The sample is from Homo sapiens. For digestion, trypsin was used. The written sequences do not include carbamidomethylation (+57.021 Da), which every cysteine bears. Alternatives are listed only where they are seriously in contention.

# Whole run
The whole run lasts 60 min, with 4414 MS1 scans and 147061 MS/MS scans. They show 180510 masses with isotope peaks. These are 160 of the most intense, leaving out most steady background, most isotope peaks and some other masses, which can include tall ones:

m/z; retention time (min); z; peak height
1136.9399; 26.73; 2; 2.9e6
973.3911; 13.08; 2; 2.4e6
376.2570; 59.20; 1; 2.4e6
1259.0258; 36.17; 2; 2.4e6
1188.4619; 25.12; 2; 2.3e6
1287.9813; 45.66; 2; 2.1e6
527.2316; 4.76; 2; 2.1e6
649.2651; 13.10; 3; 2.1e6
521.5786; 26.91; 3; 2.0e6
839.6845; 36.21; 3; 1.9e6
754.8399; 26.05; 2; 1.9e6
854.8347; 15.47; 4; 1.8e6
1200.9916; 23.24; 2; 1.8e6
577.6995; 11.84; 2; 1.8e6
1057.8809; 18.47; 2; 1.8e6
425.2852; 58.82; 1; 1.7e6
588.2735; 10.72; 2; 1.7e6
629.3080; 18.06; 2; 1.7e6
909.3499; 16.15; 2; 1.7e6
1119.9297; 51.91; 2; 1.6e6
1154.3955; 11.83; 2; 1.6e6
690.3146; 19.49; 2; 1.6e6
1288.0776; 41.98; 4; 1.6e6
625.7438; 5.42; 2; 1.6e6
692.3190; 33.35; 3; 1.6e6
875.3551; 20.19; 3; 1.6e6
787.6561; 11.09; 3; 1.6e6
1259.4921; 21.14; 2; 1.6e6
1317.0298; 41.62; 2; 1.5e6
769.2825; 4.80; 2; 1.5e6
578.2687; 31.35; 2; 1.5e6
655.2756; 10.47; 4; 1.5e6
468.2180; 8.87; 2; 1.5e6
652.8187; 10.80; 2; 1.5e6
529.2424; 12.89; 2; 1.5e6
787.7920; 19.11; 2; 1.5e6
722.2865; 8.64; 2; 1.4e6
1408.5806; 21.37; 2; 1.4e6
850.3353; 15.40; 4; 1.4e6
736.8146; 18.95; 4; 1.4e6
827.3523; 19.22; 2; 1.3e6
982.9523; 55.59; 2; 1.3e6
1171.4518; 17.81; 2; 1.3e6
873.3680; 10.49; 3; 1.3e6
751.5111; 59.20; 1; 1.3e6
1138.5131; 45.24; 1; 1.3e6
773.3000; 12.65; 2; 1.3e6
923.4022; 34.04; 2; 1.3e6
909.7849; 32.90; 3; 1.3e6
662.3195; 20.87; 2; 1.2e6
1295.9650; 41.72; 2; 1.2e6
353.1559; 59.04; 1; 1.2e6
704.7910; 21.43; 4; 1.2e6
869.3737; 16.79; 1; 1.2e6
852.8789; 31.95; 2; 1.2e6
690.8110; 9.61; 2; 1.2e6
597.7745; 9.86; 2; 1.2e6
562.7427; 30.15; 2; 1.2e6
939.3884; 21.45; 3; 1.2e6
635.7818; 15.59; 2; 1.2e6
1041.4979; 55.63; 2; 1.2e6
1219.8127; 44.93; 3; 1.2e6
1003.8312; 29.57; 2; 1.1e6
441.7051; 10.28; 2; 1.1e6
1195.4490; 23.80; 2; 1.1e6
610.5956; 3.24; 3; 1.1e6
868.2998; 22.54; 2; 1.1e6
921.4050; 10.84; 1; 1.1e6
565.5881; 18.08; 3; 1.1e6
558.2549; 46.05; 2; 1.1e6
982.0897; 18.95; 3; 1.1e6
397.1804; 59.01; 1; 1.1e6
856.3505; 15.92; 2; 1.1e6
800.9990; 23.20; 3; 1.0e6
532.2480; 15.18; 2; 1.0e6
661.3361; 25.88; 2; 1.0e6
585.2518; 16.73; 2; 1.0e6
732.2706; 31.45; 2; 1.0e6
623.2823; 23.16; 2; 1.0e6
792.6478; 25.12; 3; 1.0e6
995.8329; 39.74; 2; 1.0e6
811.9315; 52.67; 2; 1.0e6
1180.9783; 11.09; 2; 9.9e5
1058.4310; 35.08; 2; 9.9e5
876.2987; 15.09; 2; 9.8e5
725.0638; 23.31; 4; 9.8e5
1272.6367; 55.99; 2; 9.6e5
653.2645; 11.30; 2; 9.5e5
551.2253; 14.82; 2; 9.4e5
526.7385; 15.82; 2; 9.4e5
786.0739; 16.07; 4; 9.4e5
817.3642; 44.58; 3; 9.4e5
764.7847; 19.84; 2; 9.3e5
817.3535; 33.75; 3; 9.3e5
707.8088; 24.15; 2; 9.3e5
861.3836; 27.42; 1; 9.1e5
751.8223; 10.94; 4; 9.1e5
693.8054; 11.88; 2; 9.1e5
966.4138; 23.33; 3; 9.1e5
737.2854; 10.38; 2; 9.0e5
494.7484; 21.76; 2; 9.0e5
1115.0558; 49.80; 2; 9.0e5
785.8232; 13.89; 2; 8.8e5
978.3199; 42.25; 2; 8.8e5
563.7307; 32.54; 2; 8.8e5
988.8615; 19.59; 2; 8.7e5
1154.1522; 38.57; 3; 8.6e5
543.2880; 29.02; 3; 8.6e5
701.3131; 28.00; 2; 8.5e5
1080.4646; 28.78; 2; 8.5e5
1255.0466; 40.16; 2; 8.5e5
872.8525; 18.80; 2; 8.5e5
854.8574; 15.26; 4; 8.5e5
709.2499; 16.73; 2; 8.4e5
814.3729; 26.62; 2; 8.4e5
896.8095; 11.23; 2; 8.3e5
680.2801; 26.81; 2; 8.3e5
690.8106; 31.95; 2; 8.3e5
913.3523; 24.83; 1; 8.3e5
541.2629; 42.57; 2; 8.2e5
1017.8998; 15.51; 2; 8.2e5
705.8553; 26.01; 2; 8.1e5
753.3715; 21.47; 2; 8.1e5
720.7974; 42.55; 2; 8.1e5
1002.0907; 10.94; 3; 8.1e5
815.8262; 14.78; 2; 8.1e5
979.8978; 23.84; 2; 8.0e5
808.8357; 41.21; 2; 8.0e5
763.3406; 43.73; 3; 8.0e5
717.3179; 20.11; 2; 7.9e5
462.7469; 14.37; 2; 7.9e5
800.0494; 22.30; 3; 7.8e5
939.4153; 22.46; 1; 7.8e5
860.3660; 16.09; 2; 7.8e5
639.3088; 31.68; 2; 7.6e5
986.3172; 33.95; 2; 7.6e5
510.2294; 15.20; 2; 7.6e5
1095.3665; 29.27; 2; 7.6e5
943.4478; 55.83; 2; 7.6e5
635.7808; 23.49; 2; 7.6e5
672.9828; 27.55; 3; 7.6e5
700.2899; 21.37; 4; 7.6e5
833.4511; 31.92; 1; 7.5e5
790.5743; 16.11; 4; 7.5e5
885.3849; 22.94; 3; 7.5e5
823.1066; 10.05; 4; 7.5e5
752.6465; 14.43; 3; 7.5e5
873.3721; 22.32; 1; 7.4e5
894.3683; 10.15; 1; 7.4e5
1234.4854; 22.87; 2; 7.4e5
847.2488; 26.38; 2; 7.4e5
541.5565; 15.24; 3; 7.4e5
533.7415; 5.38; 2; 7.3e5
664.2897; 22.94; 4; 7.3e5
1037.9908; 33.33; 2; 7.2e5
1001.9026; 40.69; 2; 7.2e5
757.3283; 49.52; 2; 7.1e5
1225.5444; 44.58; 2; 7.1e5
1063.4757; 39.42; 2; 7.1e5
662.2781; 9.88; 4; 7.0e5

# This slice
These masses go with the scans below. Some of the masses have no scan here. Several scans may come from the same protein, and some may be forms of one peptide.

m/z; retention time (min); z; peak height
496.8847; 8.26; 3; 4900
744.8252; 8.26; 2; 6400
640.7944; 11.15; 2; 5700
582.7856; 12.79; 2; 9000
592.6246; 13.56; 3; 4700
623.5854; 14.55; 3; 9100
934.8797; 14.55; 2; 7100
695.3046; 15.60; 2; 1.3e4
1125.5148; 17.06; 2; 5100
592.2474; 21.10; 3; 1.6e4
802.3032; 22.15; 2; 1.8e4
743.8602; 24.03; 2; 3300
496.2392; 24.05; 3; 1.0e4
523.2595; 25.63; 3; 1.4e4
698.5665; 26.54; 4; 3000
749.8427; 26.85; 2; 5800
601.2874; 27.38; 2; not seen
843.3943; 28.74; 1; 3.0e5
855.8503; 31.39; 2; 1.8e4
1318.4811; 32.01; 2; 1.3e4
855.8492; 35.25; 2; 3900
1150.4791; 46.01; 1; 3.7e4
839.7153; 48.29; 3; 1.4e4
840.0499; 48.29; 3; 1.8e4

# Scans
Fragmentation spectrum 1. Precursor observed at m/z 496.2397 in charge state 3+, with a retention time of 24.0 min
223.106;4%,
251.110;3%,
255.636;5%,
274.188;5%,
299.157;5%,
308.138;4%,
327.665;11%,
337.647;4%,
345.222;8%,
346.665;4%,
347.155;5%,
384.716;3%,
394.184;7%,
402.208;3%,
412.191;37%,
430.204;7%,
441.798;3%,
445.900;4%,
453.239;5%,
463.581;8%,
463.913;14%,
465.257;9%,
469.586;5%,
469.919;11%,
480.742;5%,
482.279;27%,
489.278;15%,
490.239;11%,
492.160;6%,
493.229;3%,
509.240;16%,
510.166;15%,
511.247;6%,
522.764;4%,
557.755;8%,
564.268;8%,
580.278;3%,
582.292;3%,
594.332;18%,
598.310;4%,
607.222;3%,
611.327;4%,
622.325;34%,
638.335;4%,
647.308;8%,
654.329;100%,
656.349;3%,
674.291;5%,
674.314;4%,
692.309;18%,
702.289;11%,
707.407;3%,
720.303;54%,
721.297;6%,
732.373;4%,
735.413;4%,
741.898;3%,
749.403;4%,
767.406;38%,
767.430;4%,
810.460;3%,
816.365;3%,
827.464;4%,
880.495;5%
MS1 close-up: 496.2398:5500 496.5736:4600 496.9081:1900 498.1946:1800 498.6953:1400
Assignment: ERGS[Phospho]PLLGDHAVR
Certainty: high, 99%
Protein: Protein FAM117A (FAM117A, Q9C073)
Marked peaks:
| m/z | ion |
|---|---|
| 274.188 | y2 |
| 299.157 | y5²⁺ |
| 327.665 | y6²⁺ |
| 345.222 | y3 |
| 412.191 | b4-H3PO4 |
| 463.581 | precursor-H3PO4³⁺ |
| 465.257 | y4-NH3 |
| 482.279 | y4 |
| 489.278 | y9²⁺ |
| 490.239 | precursor-H2O³⁺ |
| 492.160 | b4-H2O |
| 509.240 | b5-H3PO4 |
| 510.166 | b4 |
| 522.764 | b10-H3PO4²⁺ |
| 564.268 | y10-NH3²⁺ |
| 580.278 | y5-NH3 |
| 607.222 | b5 |
| 622.325 | b6-H3PO4 |
| 654.329 | y6 |
| 692.309 | a6 |
| 702.289 | b6-H2O |
| 720.303 | b6 |
| 735.413 | b7-H3PO4 |
| 749.403 | y7-H2O |
| 767.406 | y7 |
| 816.365 | b7-NH3 |
| 880.495 | y8 |

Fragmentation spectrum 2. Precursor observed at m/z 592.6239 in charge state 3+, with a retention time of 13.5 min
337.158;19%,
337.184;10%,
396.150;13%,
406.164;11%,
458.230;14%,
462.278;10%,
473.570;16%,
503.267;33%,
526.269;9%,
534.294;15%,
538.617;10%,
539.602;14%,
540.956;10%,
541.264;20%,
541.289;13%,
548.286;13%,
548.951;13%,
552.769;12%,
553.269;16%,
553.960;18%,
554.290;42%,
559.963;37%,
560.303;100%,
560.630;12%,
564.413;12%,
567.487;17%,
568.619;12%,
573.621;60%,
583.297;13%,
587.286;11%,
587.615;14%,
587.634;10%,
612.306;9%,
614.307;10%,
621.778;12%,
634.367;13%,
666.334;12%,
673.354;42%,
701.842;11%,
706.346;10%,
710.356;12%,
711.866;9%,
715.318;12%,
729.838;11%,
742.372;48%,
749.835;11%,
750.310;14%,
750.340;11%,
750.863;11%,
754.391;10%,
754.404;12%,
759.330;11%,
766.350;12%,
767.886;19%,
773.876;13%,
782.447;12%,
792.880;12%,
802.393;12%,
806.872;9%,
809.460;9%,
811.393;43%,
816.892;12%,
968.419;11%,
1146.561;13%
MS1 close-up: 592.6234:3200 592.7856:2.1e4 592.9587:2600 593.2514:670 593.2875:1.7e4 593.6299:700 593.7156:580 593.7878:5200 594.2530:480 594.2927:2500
Assignment: GPSNQKPVKS[Phospho]PDNSIK
Certainty: medium, 65%
Protein: REST corepressor 1 (RCOR1, Q9UKL0), if the peptide is right
Marked peaks:
| m/z | ion |
|---|---|
| 337.184 | y6²⁺ |
| 559.963 | precursor-H3PO4³⁺ |
| 573.621 | y15³⁺ |
| 612.306 | b6 |
| 666.334 | b13-H3PO4²⁺ |
| 673.354 | y6 |
| 715.318 | b13²⁺ |
| 742.372 | y7-H3PO4 |
| 749.835 | b14-H2O²⁺ |
| 750.340 | b14-NH3²⁺ |
| 767.886 | y13²⁺ |
| 802.393 | y14-H2O²⁺ |
| 806.872 | b15-NH3²⁺ |
| 811.393 | y14²⁺ |
| 1146.561 | y10-H2O |

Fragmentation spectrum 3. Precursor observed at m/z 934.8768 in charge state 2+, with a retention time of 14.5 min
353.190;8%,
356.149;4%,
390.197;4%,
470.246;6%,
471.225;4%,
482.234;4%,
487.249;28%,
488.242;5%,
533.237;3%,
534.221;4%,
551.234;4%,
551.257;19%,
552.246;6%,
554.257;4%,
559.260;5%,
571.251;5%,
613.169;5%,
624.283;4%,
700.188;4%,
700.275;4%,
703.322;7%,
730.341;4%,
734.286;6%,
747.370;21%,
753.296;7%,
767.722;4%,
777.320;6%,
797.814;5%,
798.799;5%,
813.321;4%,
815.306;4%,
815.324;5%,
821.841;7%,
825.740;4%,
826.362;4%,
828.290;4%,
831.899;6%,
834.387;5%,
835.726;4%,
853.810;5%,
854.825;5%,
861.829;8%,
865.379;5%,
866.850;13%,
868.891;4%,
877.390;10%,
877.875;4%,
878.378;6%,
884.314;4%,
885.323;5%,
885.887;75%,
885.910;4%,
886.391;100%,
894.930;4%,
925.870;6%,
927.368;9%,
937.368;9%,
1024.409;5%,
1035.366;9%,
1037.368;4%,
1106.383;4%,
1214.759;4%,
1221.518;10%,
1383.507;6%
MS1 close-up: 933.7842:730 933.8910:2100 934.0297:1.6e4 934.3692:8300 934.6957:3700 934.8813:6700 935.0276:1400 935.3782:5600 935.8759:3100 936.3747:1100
Assignment: HKSES[Phospho]PCESPYPNEK
Certainty: fairly high, 95%
Protein: THO complex subunit 2 (THOC2, Q8NI27)
Marked peaks:
| m/z | ion |
|---|---|
| 353.190 | b3 |
| 390.197 | y3 |
| 482.234 | b4 |
| 487.249 | y4 |
| 551.257 | b5-H3PO4 |
| 730.341 | y6-NH3 |
| 747.370 | y6 |
| 834.387 | y7 |
| 861.829 | b14²⁺ |
| 885.887 | precursor-H3PO4²⁺ |
| 886.391 | precursor-H3PO4²⁺ 13C |
| 925.870 | precursor-H2O²⁺ |
| 937.368 | b8-H3PO4 |
| 1024.409 | b9-H3PO4 |
| 1035.366 | b8 |

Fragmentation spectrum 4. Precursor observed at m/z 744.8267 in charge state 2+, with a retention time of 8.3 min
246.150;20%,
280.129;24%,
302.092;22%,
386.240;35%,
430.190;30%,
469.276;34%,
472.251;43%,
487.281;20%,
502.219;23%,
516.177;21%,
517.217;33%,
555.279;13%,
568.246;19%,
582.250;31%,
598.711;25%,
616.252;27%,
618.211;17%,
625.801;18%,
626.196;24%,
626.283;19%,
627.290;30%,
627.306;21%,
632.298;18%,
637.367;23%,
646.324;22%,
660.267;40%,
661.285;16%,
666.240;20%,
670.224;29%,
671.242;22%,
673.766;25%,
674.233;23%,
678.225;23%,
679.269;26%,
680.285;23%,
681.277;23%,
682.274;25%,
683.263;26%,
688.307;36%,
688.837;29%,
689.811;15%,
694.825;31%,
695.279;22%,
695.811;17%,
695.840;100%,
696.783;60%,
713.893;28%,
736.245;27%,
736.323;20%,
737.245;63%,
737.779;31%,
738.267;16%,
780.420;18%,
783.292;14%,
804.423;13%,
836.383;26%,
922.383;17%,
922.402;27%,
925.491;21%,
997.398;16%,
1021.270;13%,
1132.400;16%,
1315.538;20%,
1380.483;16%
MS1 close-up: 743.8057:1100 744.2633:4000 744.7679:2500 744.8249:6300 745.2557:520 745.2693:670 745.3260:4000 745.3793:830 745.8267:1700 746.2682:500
Assignment: KEKT[Phospho]PATT[Phospho]PEAR
Certainty: fairly high, 95%
Protein: THO complex subunit 2 (THOC2, Q8NI27)
Marked peaks:
| m/z | ion |
|---|---|
| 386.240 | b3 |
| 469.276 | b4-H3PO4 |
| 472.251 | y4 |
| 555.279 | y5-H3PO4 |
| 616.252 | y10²⁺ |
| 637.367 | b6-H3PO4 |
| 695.840 | precursor-H3PO4²⁺ |
| 736.323 | precursor-NH3²⁺ |
| 836.383 | b7 |
| 922.402 | y8 |

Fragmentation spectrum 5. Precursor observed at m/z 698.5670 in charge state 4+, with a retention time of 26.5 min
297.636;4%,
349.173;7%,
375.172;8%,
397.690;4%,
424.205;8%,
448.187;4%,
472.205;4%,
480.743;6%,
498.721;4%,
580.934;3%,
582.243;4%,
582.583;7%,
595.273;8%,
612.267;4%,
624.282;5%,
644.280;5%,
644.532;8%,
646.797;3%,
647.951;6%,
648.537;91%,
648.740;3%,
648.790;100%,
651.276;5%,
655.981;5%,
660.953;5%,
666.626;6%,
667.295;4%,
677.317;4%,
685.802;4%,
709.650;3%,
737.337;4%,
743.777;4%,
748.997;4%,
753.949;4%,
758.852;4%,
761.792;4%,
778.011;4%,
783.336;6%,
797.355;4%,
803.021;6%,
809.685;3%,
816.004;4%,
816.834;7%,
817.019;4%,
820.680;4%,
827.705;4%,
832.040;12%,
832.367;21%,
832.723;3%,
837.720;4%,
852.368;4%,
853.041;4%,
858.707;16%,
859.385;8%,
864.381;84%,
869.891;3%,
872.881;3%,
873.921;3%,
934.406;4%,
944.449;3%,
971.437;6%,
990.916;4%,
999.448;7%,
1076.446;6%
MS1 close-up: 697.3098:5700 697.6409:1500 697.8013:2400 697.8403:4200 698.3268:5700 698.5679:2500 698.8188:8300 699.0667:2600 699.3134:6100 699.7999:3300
Assignment: SLPSGSHQGPVIY[Phospho]AQLDHSGGHHSDK
Certainty: medium, 80%
Protein: Myelin protein zero-like protein 1 (MPZL1, O95297), if the peptide is right
Marked peaks:
| m/z | ion |
|---|---|
| 349.173 | y3 |
| 397.690 | b8²⁺ |
| 472.205 | y9-H2O²⁺ |
| 582.243 | y15³⁺ |
| 595.273 | y11²⁺ |
| 624.282 | int(PVIY[Phospho]A) |
| 648.537 | y24⁴⁺ |
| 648.790 | y24⁴⁺ 13C |
| 666.626 | y18³⁺ |
| 685.802 | y13-H2O²⁺ |
| 737.337 | y7 |
| 803.021 | y22³⁺ |
| 832.040 | y23³⁺ |
| 832.367 | y23³⁺ 13C |
| 864.381 | y24³⁺ |
| 872.881 | y15²⁺ |
| 990.916 | y18-NH3²⁺ |
| 999.448 | y18²⁺ |
| 1076.446 | y10 |

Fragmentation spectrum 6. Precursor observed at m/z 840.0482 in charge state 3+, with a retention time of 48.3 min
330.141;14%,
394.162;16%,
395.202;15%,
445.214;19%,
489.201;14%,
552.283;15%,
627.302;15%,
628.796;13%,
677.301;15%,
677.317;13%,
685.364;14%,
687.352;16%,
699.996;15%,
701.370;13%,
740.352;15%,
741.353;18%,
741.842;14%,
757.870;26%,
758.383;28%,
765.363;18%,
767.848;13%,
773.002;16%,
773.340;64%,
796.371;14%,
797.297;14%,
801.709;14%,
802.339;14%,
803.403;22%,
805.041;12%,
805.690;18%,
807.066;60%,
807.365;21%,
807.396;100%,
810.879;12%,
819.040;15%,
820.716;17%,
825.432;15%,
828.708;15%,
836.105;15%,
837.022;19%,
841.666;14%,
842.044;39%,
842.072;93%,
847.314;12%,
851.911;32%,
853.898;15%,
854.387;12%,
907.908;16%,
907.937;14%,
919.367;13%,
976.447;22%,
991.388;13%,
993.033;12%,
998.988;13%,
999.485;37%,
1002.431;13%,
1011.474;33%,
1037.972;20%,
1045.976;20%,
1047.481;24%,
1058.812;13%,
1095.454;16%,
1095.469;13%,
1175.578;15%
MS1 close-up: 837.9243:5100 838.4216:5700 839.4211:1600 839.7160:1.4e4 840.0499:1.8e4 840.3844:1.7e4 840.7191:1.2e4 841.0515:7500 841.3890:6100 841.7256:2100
Assignment: HSSPTEERDEPAYPRGDSSGSTR
Certainty: very low, 25%
Lower-ranked matches: SLKS[Phospho]PIQSDLDAFHSGFQTCAK isolated at M+1 (very low, 15%); S[Phospho]LKSPIQSDLDAFHSGFQTCAK isolated at M+1 (very low, 5%)
Marked peaks for the leading candidate:
| m/z | ion |
|---|---|
| 627.302 | y12²⁺ |
| 740.352 | y14²⁺ |
| 1095.469 | y20-NH3²⁺ |

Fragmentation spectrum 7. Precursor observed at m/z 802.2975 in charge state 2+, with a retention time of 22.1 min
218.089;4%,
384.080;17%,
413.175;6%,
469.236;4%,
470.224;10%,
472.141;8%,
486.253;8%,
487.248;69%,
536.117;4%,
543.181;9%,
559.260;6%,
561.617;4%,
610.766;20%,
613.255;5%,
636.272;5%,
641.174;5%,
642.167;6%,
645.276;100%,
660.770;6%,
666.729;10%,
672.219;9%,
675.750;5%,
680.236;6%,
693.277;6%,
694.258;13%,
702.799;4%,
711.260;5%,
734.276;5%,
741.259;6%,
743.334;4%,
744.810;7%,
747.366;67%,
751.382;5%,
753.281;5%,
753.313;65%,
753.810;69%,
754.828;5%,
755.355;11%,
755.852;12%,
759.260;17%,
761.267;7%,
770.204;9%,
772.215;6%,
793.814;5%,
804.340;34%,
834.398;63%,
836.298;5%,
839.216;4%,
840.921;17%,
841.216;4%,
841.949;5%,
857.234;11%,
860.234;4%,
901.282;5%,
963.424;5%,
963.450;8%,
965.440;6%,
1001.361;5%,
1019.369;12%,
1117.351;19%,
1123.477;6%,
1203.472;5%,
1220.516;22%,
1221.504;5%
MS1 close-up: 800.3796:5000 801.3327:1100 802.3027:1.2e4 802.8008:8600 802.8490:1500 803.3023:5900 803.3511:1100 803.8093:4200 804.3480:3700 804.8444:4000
Relative to scan 3, this peptide measures about 265.16 Da lighter. The peaks in common include that scan's y4, y6 and y7. Moved by the same mass: that scan's b8 to 770.204 (b6 here).
Assignment: SES[Phospho]PCESPYPNEK
Certainty: high, 98%
Protein: THO complex subunit 2 (THOC2, Q8NI27)
Marked peaks:
| m/z | ion |
|---|---|
| 384.080 | b3 |
| 469.236 | y4-H2O |
| 470.224 | y4-NH3 |
| 487.248 | y4 |
| 543.181 | b5-H3PO4 |
| 610.766 | y10²⁺ |
| 641.174 | b5 |
| 645.276 | y11-H3PO4²⁺ |
| 672.219 | b6-H3PO4 |
| 694.258 | y11²⁺ |
| 734.276 | int(PCESPY) |
| 747.366 | y6 |
| 753.313 | precursor-H3PO4²⁺ |
| 753.810 | precursor-H3PO4²⁺ 13C |
| 759.260 | b7-H3PO4 |
| 770.204 | b6 |
| 834.398 | y7 |
| 839.216 | b7-H2O |
| 857.234 | b7 |
| 963.450 | y8 |
| 1019.369 | b9-H3PO4 |
| 1117.351 | b9 |
| 1123.477 | y9 |
| 1220.516 | y10 |

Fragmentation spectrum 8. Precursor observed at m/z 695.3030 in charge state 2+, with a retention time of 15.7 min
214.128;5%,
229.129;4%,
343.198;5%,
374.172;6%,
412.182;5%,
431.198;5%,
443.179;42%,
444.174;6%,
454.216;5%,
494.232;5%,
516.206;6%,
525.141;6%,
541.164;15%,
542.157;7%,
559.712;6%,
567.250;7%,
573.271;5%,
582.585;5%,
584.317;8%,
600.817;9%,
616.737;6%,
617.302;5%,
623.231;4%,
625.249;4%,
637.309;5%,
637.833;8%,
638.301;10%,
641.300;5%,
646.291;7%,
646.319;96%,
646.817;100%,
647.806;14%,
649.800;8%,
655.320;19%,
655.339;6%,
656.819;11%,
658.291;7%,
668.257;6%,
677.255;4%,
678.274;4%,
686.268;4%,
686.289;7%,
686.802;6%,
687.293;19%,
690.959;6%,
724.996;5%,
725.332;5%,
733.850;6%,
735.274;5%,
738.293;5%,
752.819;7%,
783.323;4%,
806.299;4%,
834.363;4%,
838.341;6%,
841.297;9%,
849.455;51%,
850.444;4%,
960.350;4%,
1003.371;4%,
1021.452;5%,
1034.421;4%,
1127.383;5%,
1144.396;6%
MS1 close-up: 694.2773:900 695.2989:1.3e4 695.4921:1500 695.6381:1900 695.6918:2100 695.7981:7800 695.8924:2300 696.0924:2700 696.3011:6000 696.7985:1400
Assignment: RGCS[Phospho]PPAPAGSPR
Certainty: fairly high, 90%
Protein: Protein FAM117A (FAM117A, Q9C073)
Marked peaks:
| m/z | ion |
|---|---|
| 214.128 | b2 |
| 443.179 | b4-H3PO4 |
| 516.206 | b10²⁺ |
| 541.164 | b4 |
| 584.317 | y6 |
| 646.319 | precursor-H3PO4²⁺ |
| 646.817 | precursor-H3PO4²⁺ 13C |
| 686.802 | precursor-NH3²⁺ |
| 735.274 | b6 |
| 806.299 | b7 |
| 849.455 | y9 |

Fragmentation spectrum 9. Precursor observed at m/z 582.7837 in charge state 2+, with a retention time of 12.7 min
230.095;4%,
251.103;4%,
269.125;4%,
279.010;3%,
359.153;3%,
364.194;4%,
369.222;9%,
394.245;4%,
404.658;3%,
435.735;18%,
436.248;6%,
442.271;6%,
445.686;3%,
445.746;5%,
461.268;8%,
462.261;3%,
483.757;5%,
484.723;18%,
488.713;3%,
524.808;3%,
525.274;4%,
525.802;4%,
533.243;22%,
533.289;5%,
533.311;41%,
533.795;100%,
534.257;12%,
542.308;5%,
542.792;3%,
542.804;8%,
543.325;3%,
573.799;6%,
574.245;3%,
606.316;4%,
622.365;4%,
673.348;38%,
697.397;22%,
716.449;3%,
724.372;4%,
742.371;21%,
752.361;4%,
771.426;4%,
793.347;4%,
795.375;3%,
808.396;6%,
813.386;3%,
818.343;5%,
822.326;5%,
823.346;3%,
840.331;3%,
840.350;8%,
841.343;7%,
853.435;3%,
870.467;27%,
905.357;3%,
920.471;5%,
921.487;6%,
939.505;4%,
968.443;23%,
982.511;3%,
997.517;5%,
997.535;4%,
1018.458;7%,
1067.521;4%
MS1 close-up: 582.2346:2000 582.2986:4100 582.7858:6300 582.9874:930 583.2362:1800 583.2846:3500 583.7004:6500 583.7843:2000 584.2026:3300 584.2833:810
Assignment: PVKS[Phospho]PDNSIK
Certainty: high, 99%
Protein: REST corepressor 1 (RCOR1, Q9UKL0)
Marked peaks:
| m/z | ion |
|---|---|
| 394.245 | b4-H3PO4 |
| 435.735 | y8-H3PO4²⁺ |
| 461.268 | y4 |
| 484.723 | y8²⁺ |
| 533.795 | precursor-H3PO4²⁺ |
| 534.257 | y9²⁺ |
| 606.316 | b6-H3PO4 |
| 673.348 | y6 |
| 742.371 | y7-H3PO4 |
| 818.343 | b7 |
| 822.326 | y7-H2O |
| 840.350 | y7 |
| 870.467 | y8-H3PO4 |
| 920.471 | b9-H3PO4 |
| 968.443 | y8 |
| 1018.458 | b9 |
| 1067.521 | y9 |

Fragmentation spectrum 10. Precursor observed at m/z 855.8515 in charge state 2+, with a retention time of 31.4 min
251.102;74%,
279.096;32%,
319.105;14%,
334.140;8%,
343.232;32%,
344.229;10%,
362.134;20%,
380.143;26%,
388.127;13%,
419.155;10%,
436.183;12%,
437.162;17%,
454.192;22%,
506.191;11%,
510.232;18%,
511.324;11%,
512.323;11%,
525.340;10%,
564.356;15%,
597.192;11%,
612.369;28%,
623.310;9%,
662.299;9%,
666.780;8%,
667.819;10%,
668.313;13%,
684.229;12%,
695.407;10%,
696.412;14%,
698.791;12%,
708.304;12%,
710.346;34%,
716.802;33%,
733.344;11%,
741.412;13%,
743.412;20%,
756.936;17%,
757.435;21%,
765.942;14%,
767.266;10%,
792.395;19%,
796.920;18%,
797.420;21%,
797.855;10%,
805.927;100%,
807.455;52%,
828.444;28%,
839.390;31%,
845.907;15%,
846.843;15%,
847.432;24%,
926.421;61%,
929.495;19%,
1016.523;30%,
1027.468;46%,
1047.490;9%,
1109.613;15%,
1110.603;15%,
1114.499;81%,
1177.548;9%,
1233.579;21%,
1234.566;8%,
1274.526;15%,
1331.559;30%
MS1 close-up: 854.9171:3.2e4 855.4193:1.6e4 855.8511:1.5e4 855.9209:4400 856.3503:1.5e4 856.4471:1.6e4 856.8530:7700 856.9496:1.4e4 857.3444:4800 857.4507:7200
Assignment: DYTGCSTSESLS[Phospho]PVK
Certainty: high, 99%
Protein: Myelin protein zero-like protein 1 (MPZL1, O95297)
Marked peaks:
| m/z | ion |
|---|---|
| 251.102 | a2 |
| 279.096 | b2 |
| 319.105 | int(TGC) |
| 343.232 | y3 |
| 362.134 | b3-H2O |
| 380.143 | b3 |
| 419.155 | b4-H2O |
| 437.162 | b4 |
| 510.232 | y4 |
| 525.340 | y5-H3PO4 |
| 597.192 | b5 |
| 612.369 | y6-H3PO4 |
| 623.310 | y5 |
| 667.819 | y13-H3PO4²⁺ |
| 684.229 | b6 |
| 710.346 | y6 |
| 716.802 | y13²⁺ |
| 741.412 | y7-H3PO4 |
| 767.266 | b7-H2O |
| 828.444 | y8-H3PO4 |
| 839.390 | y7 |
| 846.843 | precursor-H2O²⁺ |
| 926.421 | y8 |
| 929.495 | y9-H3PO4 |
| 1016.523 | y10-H3PO4 |
| 1027.468 | y9 |
| 1114.499 | y10 |
| 1233.579 | y12-H3PO4 |
| 1274.526 | y11 |
| 1331.559 | y12 |

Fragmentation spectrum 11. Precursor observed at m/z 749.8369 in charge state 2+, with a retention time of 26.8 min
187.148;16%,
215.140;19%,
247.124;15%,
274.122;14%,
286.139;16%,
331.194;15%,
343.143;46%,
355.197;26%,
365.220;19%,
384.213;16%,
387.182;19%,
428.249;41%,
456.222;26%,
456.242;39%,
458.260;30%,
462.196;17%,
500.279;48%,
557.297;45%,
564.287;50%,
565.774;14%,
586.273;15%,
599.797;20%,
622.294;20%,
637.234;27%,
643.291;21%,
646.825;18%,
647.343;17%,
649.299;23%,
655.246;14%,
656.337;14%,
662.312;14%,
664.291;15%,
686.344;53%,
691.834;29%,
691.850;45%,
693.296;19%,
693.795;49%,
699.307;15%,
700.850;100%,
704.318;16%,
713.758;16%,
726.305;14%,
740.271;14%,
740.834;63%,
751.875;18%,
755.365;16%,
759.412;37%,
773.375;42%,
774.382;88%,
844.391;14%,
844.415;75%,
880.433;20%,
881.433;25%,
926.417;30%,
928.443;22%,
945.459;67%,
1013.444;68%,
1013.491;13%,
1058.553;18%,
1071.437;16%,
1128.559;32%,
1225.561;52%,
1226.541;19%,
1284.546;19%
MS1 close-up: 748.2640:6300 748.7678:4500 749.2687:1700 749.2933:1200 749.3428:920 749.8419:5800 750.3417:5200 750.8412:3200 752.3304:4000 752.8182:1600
Assignment: ICS[Phospho]LTASEGPQQK
Certainty: high, 99%
Protein: Sarcospan (SSPN, Q14714)
Marked peaks:
| m/z | ion |
|---|---|
| 215.140 | int(LT) |
| 274.122 | b2 |
| 343.143 | b3-H3PO4 |
| 456.222 | b4-H3PO4 |
| 500.279 | y4 |
| 557.297 | y5 |
| 564.287 | y11-H3PO4²⁺ |
| 637.234 | b5-H2O |
| 655.246 | b5 |
| 686.344 | y6 |
| 693.296 | y12²⁺ |
| 700.850 | precursor-H3PO4²⁺ |
| 740.834 | precursor-H2O²⁺ |
| 755.365 | y7-H2O |
| 773.375 | y7 |
| 844.391 | b8-H3PO4 |
| 844.415 | y8 |
| 928.443 | y9-NH3 |
| 945.459 | y9 |
| 1058.553 | y10 |
| 1225.561 | y11 |

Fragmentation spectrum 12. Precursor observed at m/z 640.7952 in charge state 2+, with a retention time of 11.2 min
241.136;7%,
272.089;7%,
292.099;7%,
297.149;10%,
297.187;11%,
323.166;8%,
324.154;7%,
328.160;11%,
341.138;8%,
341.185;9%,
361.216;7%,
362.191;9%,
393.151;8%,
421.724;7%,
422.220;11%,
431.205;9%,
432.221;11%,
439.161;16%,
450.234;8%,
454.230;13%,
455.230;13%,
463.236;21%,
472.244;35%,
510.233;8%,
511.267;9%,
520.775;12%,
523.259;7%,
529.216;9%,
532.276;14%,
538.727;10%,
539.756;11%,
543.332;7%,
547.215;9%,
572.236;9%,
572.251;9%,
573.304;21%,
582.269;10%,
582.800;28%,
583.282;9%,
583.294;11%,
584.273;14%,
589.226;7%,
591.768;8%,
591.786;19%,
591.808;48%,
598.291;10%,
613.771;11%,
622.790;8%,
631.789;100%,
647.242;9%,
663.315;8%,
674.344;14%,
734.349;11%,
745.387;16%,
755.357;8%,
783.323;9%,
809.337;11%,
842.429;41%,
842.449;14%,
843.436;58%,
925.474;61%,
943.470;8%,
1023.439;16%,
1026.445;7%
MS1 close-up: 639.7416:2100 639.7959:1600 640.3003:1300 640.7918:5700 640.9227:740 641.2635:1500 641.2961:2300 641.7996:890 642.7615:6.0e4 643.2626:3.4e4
Assignment: EKT[Phospho]PATTPEAR
Certainty: high, 99%
Protein: THO complex subunit 2 (THOC2, Q8NI27)
Marked peaks:
| m/z | ion |
|---|---|
| 341.185 | b3-H3PO4 |
| 421.724 | y8²⁺ |
| 439.161 | b3 |
| 455.230 | y4-NH3 |
| 463.236 | y9-H3PO4²⁺ |
| 472.244 | y4 |
| 573.304 | y5 |
| 591.808 | precursor-H3PO4²⁺ |
| 631.789 | precursor-H2O²⁺ |
| 674.344 | y6 |
| 745.387 | y7 |
| 809.337 | b7 |
| 842.429 | y8 |
| 925.474 | y9-H3PO4 |
| 1023.439 | y9 |

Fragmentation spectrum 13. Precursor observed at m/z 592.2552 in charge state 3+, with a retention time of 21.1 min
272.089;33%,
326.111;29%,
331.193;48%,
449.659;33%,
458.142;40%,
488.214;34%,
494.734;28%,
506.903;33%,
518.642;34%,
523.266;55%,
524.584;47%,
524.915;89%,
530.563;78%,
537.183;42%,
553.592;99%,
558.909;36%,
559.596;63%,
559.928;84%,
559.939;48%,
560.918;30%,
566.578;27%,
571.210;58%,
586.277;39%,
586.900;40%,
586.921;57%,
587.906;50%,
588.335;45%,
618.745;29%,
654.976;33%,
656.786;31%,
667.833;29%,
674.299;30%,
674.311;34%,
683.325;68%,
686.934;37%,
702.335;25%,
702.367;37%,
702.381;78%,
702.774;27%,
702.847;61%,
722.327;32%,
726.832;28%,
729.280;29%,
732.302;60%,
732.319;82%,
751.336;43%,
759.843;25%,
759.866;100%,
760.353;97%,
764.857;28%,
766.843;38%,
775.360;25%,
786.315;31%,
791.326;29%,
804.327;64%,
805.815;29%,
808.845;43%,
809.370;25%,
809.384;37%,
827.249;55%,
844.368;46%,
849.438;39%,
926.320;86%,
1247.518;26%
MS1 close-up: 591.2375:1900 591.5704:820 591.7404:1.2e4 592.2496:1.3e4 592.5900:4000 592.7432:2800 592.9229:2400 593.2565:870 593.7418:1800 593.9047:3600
Assignment: SADS[Phospho]DRDVFNEKPSK
Certainty: high, 99%
Protein: Peptidylprolyl isomerase domain and WD repeat-containing protein 1 (PPWD1, Q96BP3)
Marked peaks:
| m/z | ion |
|---|---|
| 331.193 | y3 |
| 458.142 | b5-H3PO4 |
| 488.214 | b9-H3PO4²⁺ |
| 523.266 | y9-H2O²⁺ |
| 559.596 | precursor-H3PO4³⁺ |
| 559.928 | precursor-H3PO4³⁺ 13C |
| 588.335 | y5 |
| 667.833 | y11²⁺ |
| 702.335 | y12-H3PO4²⁺ |
| 702.381 | y6 |
| 722.327 | b13-H3PO4²⁺ |
| 729.280 | b7-H3PO4 |
| 751.336 | y12²⁺ |
| 759.866 | y13-H3PO4²⁺ |
| 805.815 | b14-H2O²⁺ |
| 808.845 | y13²⁺ |
| 827.249 | b7 |
| 844.368 | y14²⁺ |
| 849.438 | y7 |
| 926.320 | b8 |

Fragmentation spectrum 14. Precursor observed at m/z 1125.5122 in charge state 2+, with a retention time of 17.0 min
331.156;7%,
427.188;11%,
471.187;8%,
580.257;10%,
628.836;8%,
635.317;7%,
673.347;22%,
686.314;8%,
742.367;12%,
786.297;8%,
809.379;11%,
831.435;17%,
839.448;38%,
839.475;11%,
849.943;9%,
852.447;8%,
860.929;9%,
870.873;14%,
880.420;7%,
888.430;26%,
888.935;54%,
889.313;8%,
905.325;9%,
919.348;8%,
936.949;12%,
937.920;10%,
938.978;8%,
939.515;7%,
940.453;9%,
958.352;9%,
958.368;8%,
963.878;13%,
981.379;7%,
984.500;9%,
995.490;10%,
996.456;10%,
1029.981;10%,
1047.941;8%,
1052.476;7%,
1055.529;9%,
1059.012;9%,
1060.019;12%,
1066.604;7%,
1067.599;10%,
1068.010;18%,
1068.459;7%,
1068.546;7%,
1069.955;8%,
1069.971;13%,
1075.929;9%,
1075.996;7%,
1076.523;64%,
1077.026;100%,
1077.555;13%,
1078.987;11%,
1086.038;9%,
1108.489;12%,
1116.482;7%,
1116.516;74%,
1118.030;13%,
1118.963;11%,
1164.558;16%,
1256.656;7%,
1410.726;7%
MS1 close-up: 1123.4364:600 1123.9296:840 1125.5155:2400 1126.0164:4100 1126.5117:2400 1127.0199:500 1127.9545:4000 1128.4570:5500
Assignment: EETN[Deamidated]GPSNQKPVKS[Phospho]PDNSIK
Certainty: medium, 80%
Protein: REST corepressor 1 (RCOR1, Q9UKL0), if the peptide is right
Marked peaks:
| m/z | ion |
|---|---|
| 427.188 | int(PSNQ) |
| 673.347 | y6 |
| 742.367 | y7-H3PO4 |
| 839.448 | y16-H3PO4²⁺ |
| 888.430 | y16²⁺ |
| 888.935 | y16²⁺ 13C |
| 936.949 | y17-H2O²⁺ |
| 958.368 | b9 |
| 1068.459 | b10-H2O |
| 1076.523 | precursor-H3PO4²⁺ |
| 1077.026 | precursor-H3PO4²⁺ 13C |
| 1116.516 | precursor-H2O²⁺ |
| 1164.558 | y10 |

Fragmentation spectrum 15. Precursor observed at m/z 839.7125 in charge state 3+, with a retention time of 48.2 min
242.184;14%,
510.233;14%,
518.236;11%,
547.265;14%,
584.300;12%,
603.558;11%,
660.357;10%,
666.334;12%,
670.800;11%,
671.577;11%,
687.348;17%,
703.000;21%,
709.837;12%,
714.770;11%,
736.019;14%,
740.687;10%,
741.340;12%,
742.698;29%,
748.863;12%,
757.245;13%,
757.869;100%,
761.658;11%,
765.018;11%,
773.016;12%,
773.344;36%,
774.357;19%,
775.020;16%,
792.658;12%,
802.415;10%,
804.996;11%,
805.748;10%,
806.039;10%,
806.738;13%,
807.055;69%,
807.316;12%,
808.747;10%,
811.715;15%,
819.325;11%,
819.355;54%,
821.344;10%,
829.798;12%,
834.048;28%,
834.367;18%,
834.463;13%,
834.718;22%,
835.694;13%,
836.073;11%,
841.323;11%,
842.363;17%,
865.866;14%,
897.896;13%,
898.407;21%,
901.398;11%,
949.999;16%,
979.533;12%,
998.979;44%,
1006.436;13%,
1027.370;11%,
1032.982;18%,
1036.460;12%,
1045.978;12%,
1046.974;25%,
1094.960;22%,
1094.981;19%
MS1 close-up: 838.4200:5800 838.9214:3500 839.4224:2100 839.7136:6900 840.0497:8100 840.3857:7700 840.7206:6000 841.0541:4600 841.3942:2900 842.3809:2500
Assignment: SLKS[Phospho]PIQSDLDAFHSGFQTCAK
Certainty: low, 55%
Protein: Class E basic helix-loop-helix protein 41 (BHLHE41, Q9C0J9), if the peptide is right
Marked peaks:
| m/z | ion |
|---|---|
| 510.233 | b9-NH3²⁺ |
| 518.236 | y9²⁺ |
| 741.340 | y13²⁺ |
| 773.016 | y20³⁺ |
| 807.055 | precursor-H3PO4³⁺ |
| 834.048 | precursor-NH3³⁺ |
| 842.363 | y15²⁺ |
| 897.896 | y16-NH3²⁺ |
| 898.407 | y8 |
| 1036.460 | b9 |
| 1045.978 | y19-H3PO4²⁺ |
| 1094.981 | y19²⁺ |

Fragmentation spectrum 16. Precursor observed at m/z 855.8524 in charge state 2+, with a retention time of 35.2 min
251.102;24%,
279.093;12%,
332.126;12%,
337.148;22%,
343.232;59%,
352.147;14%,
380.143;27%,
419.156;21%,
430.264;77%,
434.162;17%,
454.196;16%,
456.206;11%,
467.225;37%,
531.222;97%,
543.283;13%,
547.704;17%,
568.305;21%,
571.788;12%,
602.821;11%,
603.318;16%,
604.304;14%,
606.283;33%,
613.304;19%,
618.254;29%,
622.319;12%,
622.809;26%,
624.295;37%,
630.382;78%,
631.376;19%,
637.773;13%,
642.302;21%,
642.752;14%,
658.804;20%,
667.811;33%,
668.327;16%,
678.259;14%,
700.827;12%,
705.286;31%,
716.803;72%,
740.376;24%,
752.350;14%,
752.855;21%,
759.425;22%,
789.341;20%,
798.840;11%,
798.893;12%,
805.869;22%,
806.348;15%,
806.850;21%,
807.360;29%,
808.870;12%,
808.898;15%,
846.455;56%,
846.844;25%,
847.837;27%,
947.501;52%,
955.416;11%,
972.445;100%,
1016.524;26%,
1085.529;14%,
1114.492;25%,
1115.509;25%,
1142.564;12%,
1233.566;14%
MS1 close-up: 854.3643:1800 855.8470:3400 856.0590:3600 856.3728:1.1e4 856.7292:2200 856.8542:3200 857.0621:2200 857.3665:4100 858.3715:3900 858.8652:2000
The same precursor as scan 10, but 4 min later. A modification may sit on another residue here, which would move the fragments between the two sites. Shared peaks include that scan's b2, b3, y3, y10 and y13²⁺.
Assignment: DYTGCS[Phospho]TSESLSPVK
Certainty: high, 98%
Protein: Myelin protein zero-like protein 1 (MPZL1, O95297)
Marked peaks:
| m/z | ion |
|---|---|
| 251.102 | a2 |
| 279.093 | b2 |
| 343.232 | y3 |
| 352.147 | a3 |
| 380.143 | b3 |
| 419.156 | b4-H2O |
| 430.264 | y4 |
| 630.382 | y6 |
| 637.773 | y11²⁺ |
| 667.811 | y13-H3PO4²⁺ |
| 716.803 | y13²⁺ |
| 759.425 | y7 |
| 806.850 | precursor-H3PO4²⁺ |
| 846.455 | y8 |
| 846.844 | precursor-H2O²⁺ |
| 947.501 | y9 |
| 1016.524 | y10-H3PO4 |
| 1114.492 | y10 |
| 1233.566 | y12-H3PO4 |

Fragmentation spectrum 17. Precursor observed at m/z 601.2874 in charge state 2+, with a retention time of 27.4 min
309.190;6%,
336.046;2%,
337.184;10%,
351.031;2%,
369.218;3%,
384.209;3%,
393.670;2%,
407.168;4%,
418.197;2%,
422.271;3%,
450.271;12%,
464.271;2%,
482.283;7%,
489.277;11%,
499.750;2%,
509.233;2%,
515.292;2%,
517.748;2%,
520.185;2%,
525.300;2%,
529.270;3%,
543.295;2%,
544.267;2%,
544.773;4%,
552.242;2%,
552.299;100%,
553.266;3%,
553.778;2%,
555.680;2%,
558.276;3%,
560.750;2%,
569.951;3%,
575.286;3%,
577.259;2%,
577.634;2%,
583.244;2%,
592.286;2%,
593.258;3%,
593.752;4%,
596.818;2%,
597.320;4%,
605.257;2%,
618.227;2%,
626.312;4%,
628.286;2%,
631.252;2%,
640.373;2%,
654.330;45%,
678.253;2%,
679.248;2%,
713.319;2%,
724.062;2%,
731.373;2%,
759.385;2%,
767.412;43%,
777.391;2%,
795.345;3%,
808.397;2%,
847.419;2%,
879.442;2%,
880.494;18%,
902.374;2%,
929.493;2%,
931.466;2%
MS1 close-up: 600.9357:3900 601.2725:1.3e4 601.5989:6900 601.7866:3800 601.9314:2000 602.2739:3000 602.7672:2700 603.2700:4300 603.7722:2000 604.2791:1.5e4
Relative to scan 1, this peptide measures about 285.14 Da lighter. The peaks in common include scan 1's y4, y6, y7, y8 and y9²⁺.
Assignment: GS[Phospho]PLLGDHAVR
Certainty: high, 99%
Protein: Protein FAM117A (FAM117A, Q9C073)
Marked peaks:
| m/z | ion |
|---|---|
| 337.184 | b4-H3PO4 |
| 384.209 | y7²⁺ |
| 450.271 | b5-H3PO4 |
| 464.271 | y4-H2O |
| 482.283 | y4 |
| 489.277 | y9²⁺ |
| 552.299 | precursor-H3PO4²⁺ |
| 592.286 | precursor-H2O²⁺ |
| 654.330 | y6 |
| 767.412 | y7 |
| 880.494 | y8 |

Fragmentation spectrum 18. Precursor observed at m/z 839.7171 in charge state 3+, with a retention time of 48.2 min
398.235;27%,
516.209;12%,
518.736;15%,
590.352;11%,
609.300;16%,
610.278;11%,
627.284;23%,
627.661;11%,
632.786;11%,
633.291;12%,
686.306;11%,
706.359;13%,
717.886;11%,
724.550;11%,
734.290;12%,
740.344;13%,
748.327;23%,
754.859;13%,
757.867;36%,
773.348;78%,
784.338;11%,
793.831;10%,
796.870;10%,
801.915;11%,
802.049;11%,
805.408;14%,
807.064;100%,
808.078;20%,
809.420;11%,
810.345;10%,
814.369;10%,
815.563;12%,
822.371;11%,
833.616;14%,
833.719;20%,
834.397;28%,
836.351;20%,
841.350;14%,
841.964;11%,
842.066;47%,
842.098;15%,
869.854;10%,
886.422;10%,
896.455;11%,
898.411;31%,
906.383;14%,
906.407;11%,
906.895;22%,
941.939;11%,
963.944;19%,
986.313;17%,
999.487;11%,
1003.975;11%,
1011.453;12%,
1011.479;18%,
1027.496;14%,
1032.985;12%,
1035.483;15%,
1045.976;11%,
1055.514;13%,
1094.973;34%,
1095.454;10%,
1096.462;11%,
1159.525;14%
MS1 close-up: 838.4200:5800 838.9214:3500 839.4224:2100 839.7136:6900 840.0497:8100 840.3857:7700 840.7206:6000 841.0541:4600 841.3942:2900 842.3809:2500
Assignment: SLKS[Phospho]PIQSDLDAFHSGFQTCAK
Certainty: fairly high, 85%
Protein: Class E basic helix-loop-helix protein 41 (BHLHE41, Q9C0J9)
Marked peaks:
| m/z | ion |
|---|---|
| 398.235 | b4-H3PO4 |
| 518.736 | b9²⁺ |
| 627.284 | y11²⁺ |
| 632.786 | b11²⁺ |
| 633.291 | b11²⁺ 13C |
| 706.359 | b6 |
| 807.064 | precursor-H3PO4³⁺ |
| 833.719 | precursor-H2O³⁺ |
| 834.397 | b7 |
| 898.411 | y8 |
| 906.407 | y16²⁺ |
| 1011.453 | b18-NH3²⁺ |
| 1011.479 | y18²⁺ |
| 1035.483 | y9 |
| 1045.976 | y19-H3PO4²⁺ |
| 1094.973 | y19²⁺ |

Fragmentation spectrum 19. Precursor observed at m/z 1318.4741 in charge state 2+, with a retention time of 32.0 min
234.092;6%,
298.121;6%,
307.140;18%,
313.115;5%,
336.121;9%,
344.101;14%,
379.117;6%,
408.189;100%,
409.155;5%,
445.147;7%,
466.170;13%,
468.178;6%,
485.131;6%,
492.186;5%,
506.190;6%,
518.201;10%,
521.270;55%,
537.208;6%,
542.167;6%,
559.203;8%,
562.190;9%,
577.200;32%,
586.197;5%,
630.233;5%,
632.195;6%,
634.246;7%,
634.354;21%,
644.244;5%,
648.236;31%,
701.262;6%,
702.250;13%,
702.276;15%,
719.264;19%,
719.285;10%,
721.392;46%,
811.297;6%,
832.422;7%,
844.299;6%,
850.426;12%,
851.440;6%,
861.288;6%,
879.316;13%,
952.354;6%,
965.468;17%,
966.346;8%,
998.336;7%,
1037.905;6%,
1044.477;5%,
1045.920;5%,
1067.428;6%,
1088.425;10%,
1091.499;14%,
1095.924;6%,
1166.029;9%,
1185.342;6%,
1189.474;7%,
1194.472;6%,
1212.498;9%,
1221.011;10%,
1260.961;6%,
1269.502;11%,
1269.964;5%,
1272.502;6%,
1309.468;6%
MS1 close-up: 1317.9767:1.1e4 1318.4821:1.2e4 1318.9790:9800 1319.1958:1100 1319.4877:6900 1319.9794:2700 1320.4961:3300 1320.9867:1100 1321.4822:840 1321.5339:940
Assignment: unknown

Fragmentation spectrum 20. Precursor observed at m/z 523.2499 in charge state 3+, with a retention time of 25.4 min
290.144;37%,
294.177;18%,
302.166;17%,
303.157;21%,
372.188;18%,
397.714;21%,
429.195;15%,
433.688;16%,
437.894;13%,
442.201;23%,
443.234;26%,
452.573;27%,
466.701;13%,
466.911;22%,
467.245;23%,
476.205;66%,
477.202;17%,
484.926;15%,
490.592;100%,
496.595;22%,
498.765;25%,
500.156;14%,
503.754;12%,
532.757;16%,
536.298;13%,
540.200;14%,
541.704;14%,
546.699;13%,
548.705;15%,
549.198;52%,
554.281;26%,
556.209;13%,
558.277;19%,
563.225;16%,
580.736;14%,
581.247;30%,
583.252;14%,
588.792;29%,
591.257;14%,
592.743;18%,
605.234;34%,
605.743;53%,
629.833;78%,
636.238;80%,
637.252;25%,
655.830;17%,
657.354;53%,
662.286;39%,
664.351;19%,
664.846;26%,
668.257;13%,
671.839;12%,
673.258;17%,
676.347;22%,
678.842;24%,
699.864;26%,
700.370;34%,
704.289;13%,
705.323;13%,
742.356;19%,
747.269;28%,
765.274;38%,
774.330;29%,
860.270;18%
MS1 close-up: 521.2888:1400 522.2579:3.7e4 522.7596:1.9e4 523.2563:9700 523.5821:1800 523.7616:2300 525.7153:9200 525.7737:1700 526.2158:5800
Assignment: AAS[Phospho]PRPNHSYIFK
Certainty: high, 99%
Protein: Protein FAM117A (FAM117A, Q9C073)
Marked peaks:
| m/z | ion |
|---|---|
| 294.177 | y2 |
| 397.714 | y6²⁺ |
| 490.592 | precursor-H3PO4³⁺ |
| 563.225 | b5 |
| 581.247 | b10²⁺ |
| 588.792 | b11-H3PO4²⁺ |
| 629.833 | y10²⁺ |
| 657.354 | y5 |
| 664.351 | y11-H3PO4²⁺ |
| 664.846 | y11-H3PO4²⁺ 13C |
| 676.347 | b7-H3PO4 |
| 699.864 | y12-H3PO4²⁺ |
| 700.370 | y12-H3PO4²⁺ 13C |
| 774.330 | b7 |

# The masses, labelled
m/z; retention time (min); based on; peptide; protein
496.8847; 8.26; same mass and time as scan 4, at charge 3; KEKT[Phospho]PATT[Phospho]PEAR; THOC2
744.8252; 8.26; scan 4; KEKT[Phospho]PATT[Phospho]PEAR; THOC2
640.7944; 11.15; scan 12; EKT[Phospho]PATTPEAR; THOC2
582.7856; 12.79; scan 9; PVKS[Phospho]PDNSIK; RCOR1
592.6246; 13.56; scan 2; GPSNQKPVKS[Phospho]PDNSIK (uncertain); RCOR1, if the peptide is right
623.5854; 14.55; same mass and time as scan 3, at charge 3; HKSES[Phospho]PCESPYPNEK; THOC2
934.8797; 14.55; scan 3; HKSES[Phospho]PCESPYPNEK; THOC2
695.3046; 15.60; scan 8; RGCS[Phospho]PPAPAGSPR; FAM117A
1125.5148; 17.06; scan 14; EETN[Deamidated]GPSNQKPVKS[Phospho]PDNSIK (uncertain); RCOR1, if the peptide is right
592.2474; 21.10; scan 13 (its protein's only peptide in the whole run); SADS[Phospho]DRDVFNEKPSK; PPWD1 (rests on one peptide)
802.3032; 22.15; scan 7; SES[Phospho]PCESPYPNEK; THOC2
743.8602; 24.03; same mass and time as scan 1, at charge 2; ERGS[Phospho]PLLGDHAVR; FAM117A
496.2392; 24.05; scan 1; ERGS[Phospho]PLLGDHAVR; FAM117A
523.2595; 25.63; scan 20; AAS[Phospho]PRPNHSYIFK; FAM117A
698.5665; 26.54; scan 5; SLPSGSHQGPVIY[Phospho]AQLDHSGGHHSDK (uncertain); MPZL1, if the peptide is right
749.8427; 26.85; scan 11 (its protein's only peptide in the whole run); ICS[Phospho]LTASEGPQQK; SSPN (rests on one peptide)
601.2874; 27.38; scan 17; GS[Phospho]PLLGDHAVR; FAM117A
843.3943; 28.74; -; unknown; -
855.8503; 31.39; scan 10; DYTGCSTSESLS[Phospho]PVK; MPZL1
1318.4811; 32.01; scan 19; unknown; -
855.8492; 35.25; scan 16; DYTGCS[Phospho]TSESLSPVK; MPZL1
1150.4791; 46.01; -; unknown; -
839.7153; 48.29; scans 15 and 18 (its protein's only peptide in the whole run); SLKS[Phospho]PIQSDLDAFHSGFQTCAK; BHLHE41 (rests on one peptide)
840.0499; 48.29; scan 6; HSSPTEERDEPAYPRGDSSGSTR (only a guess); -

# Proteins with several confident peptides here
- Scans 1, 8, 17 and 20: 4 peptides of Protein FAM117A (FAM117A, Q9C073). These scans cover residues 26-38, 175-187 and 325-337 of its 453 residues.
- Scans 3, 4, 7 and 12: 4 peptides of THO complex subunit 2 (THOC2, Q8NI27). These scans cover residues 1282-1293 and 1512-1526 of its 1593 residues.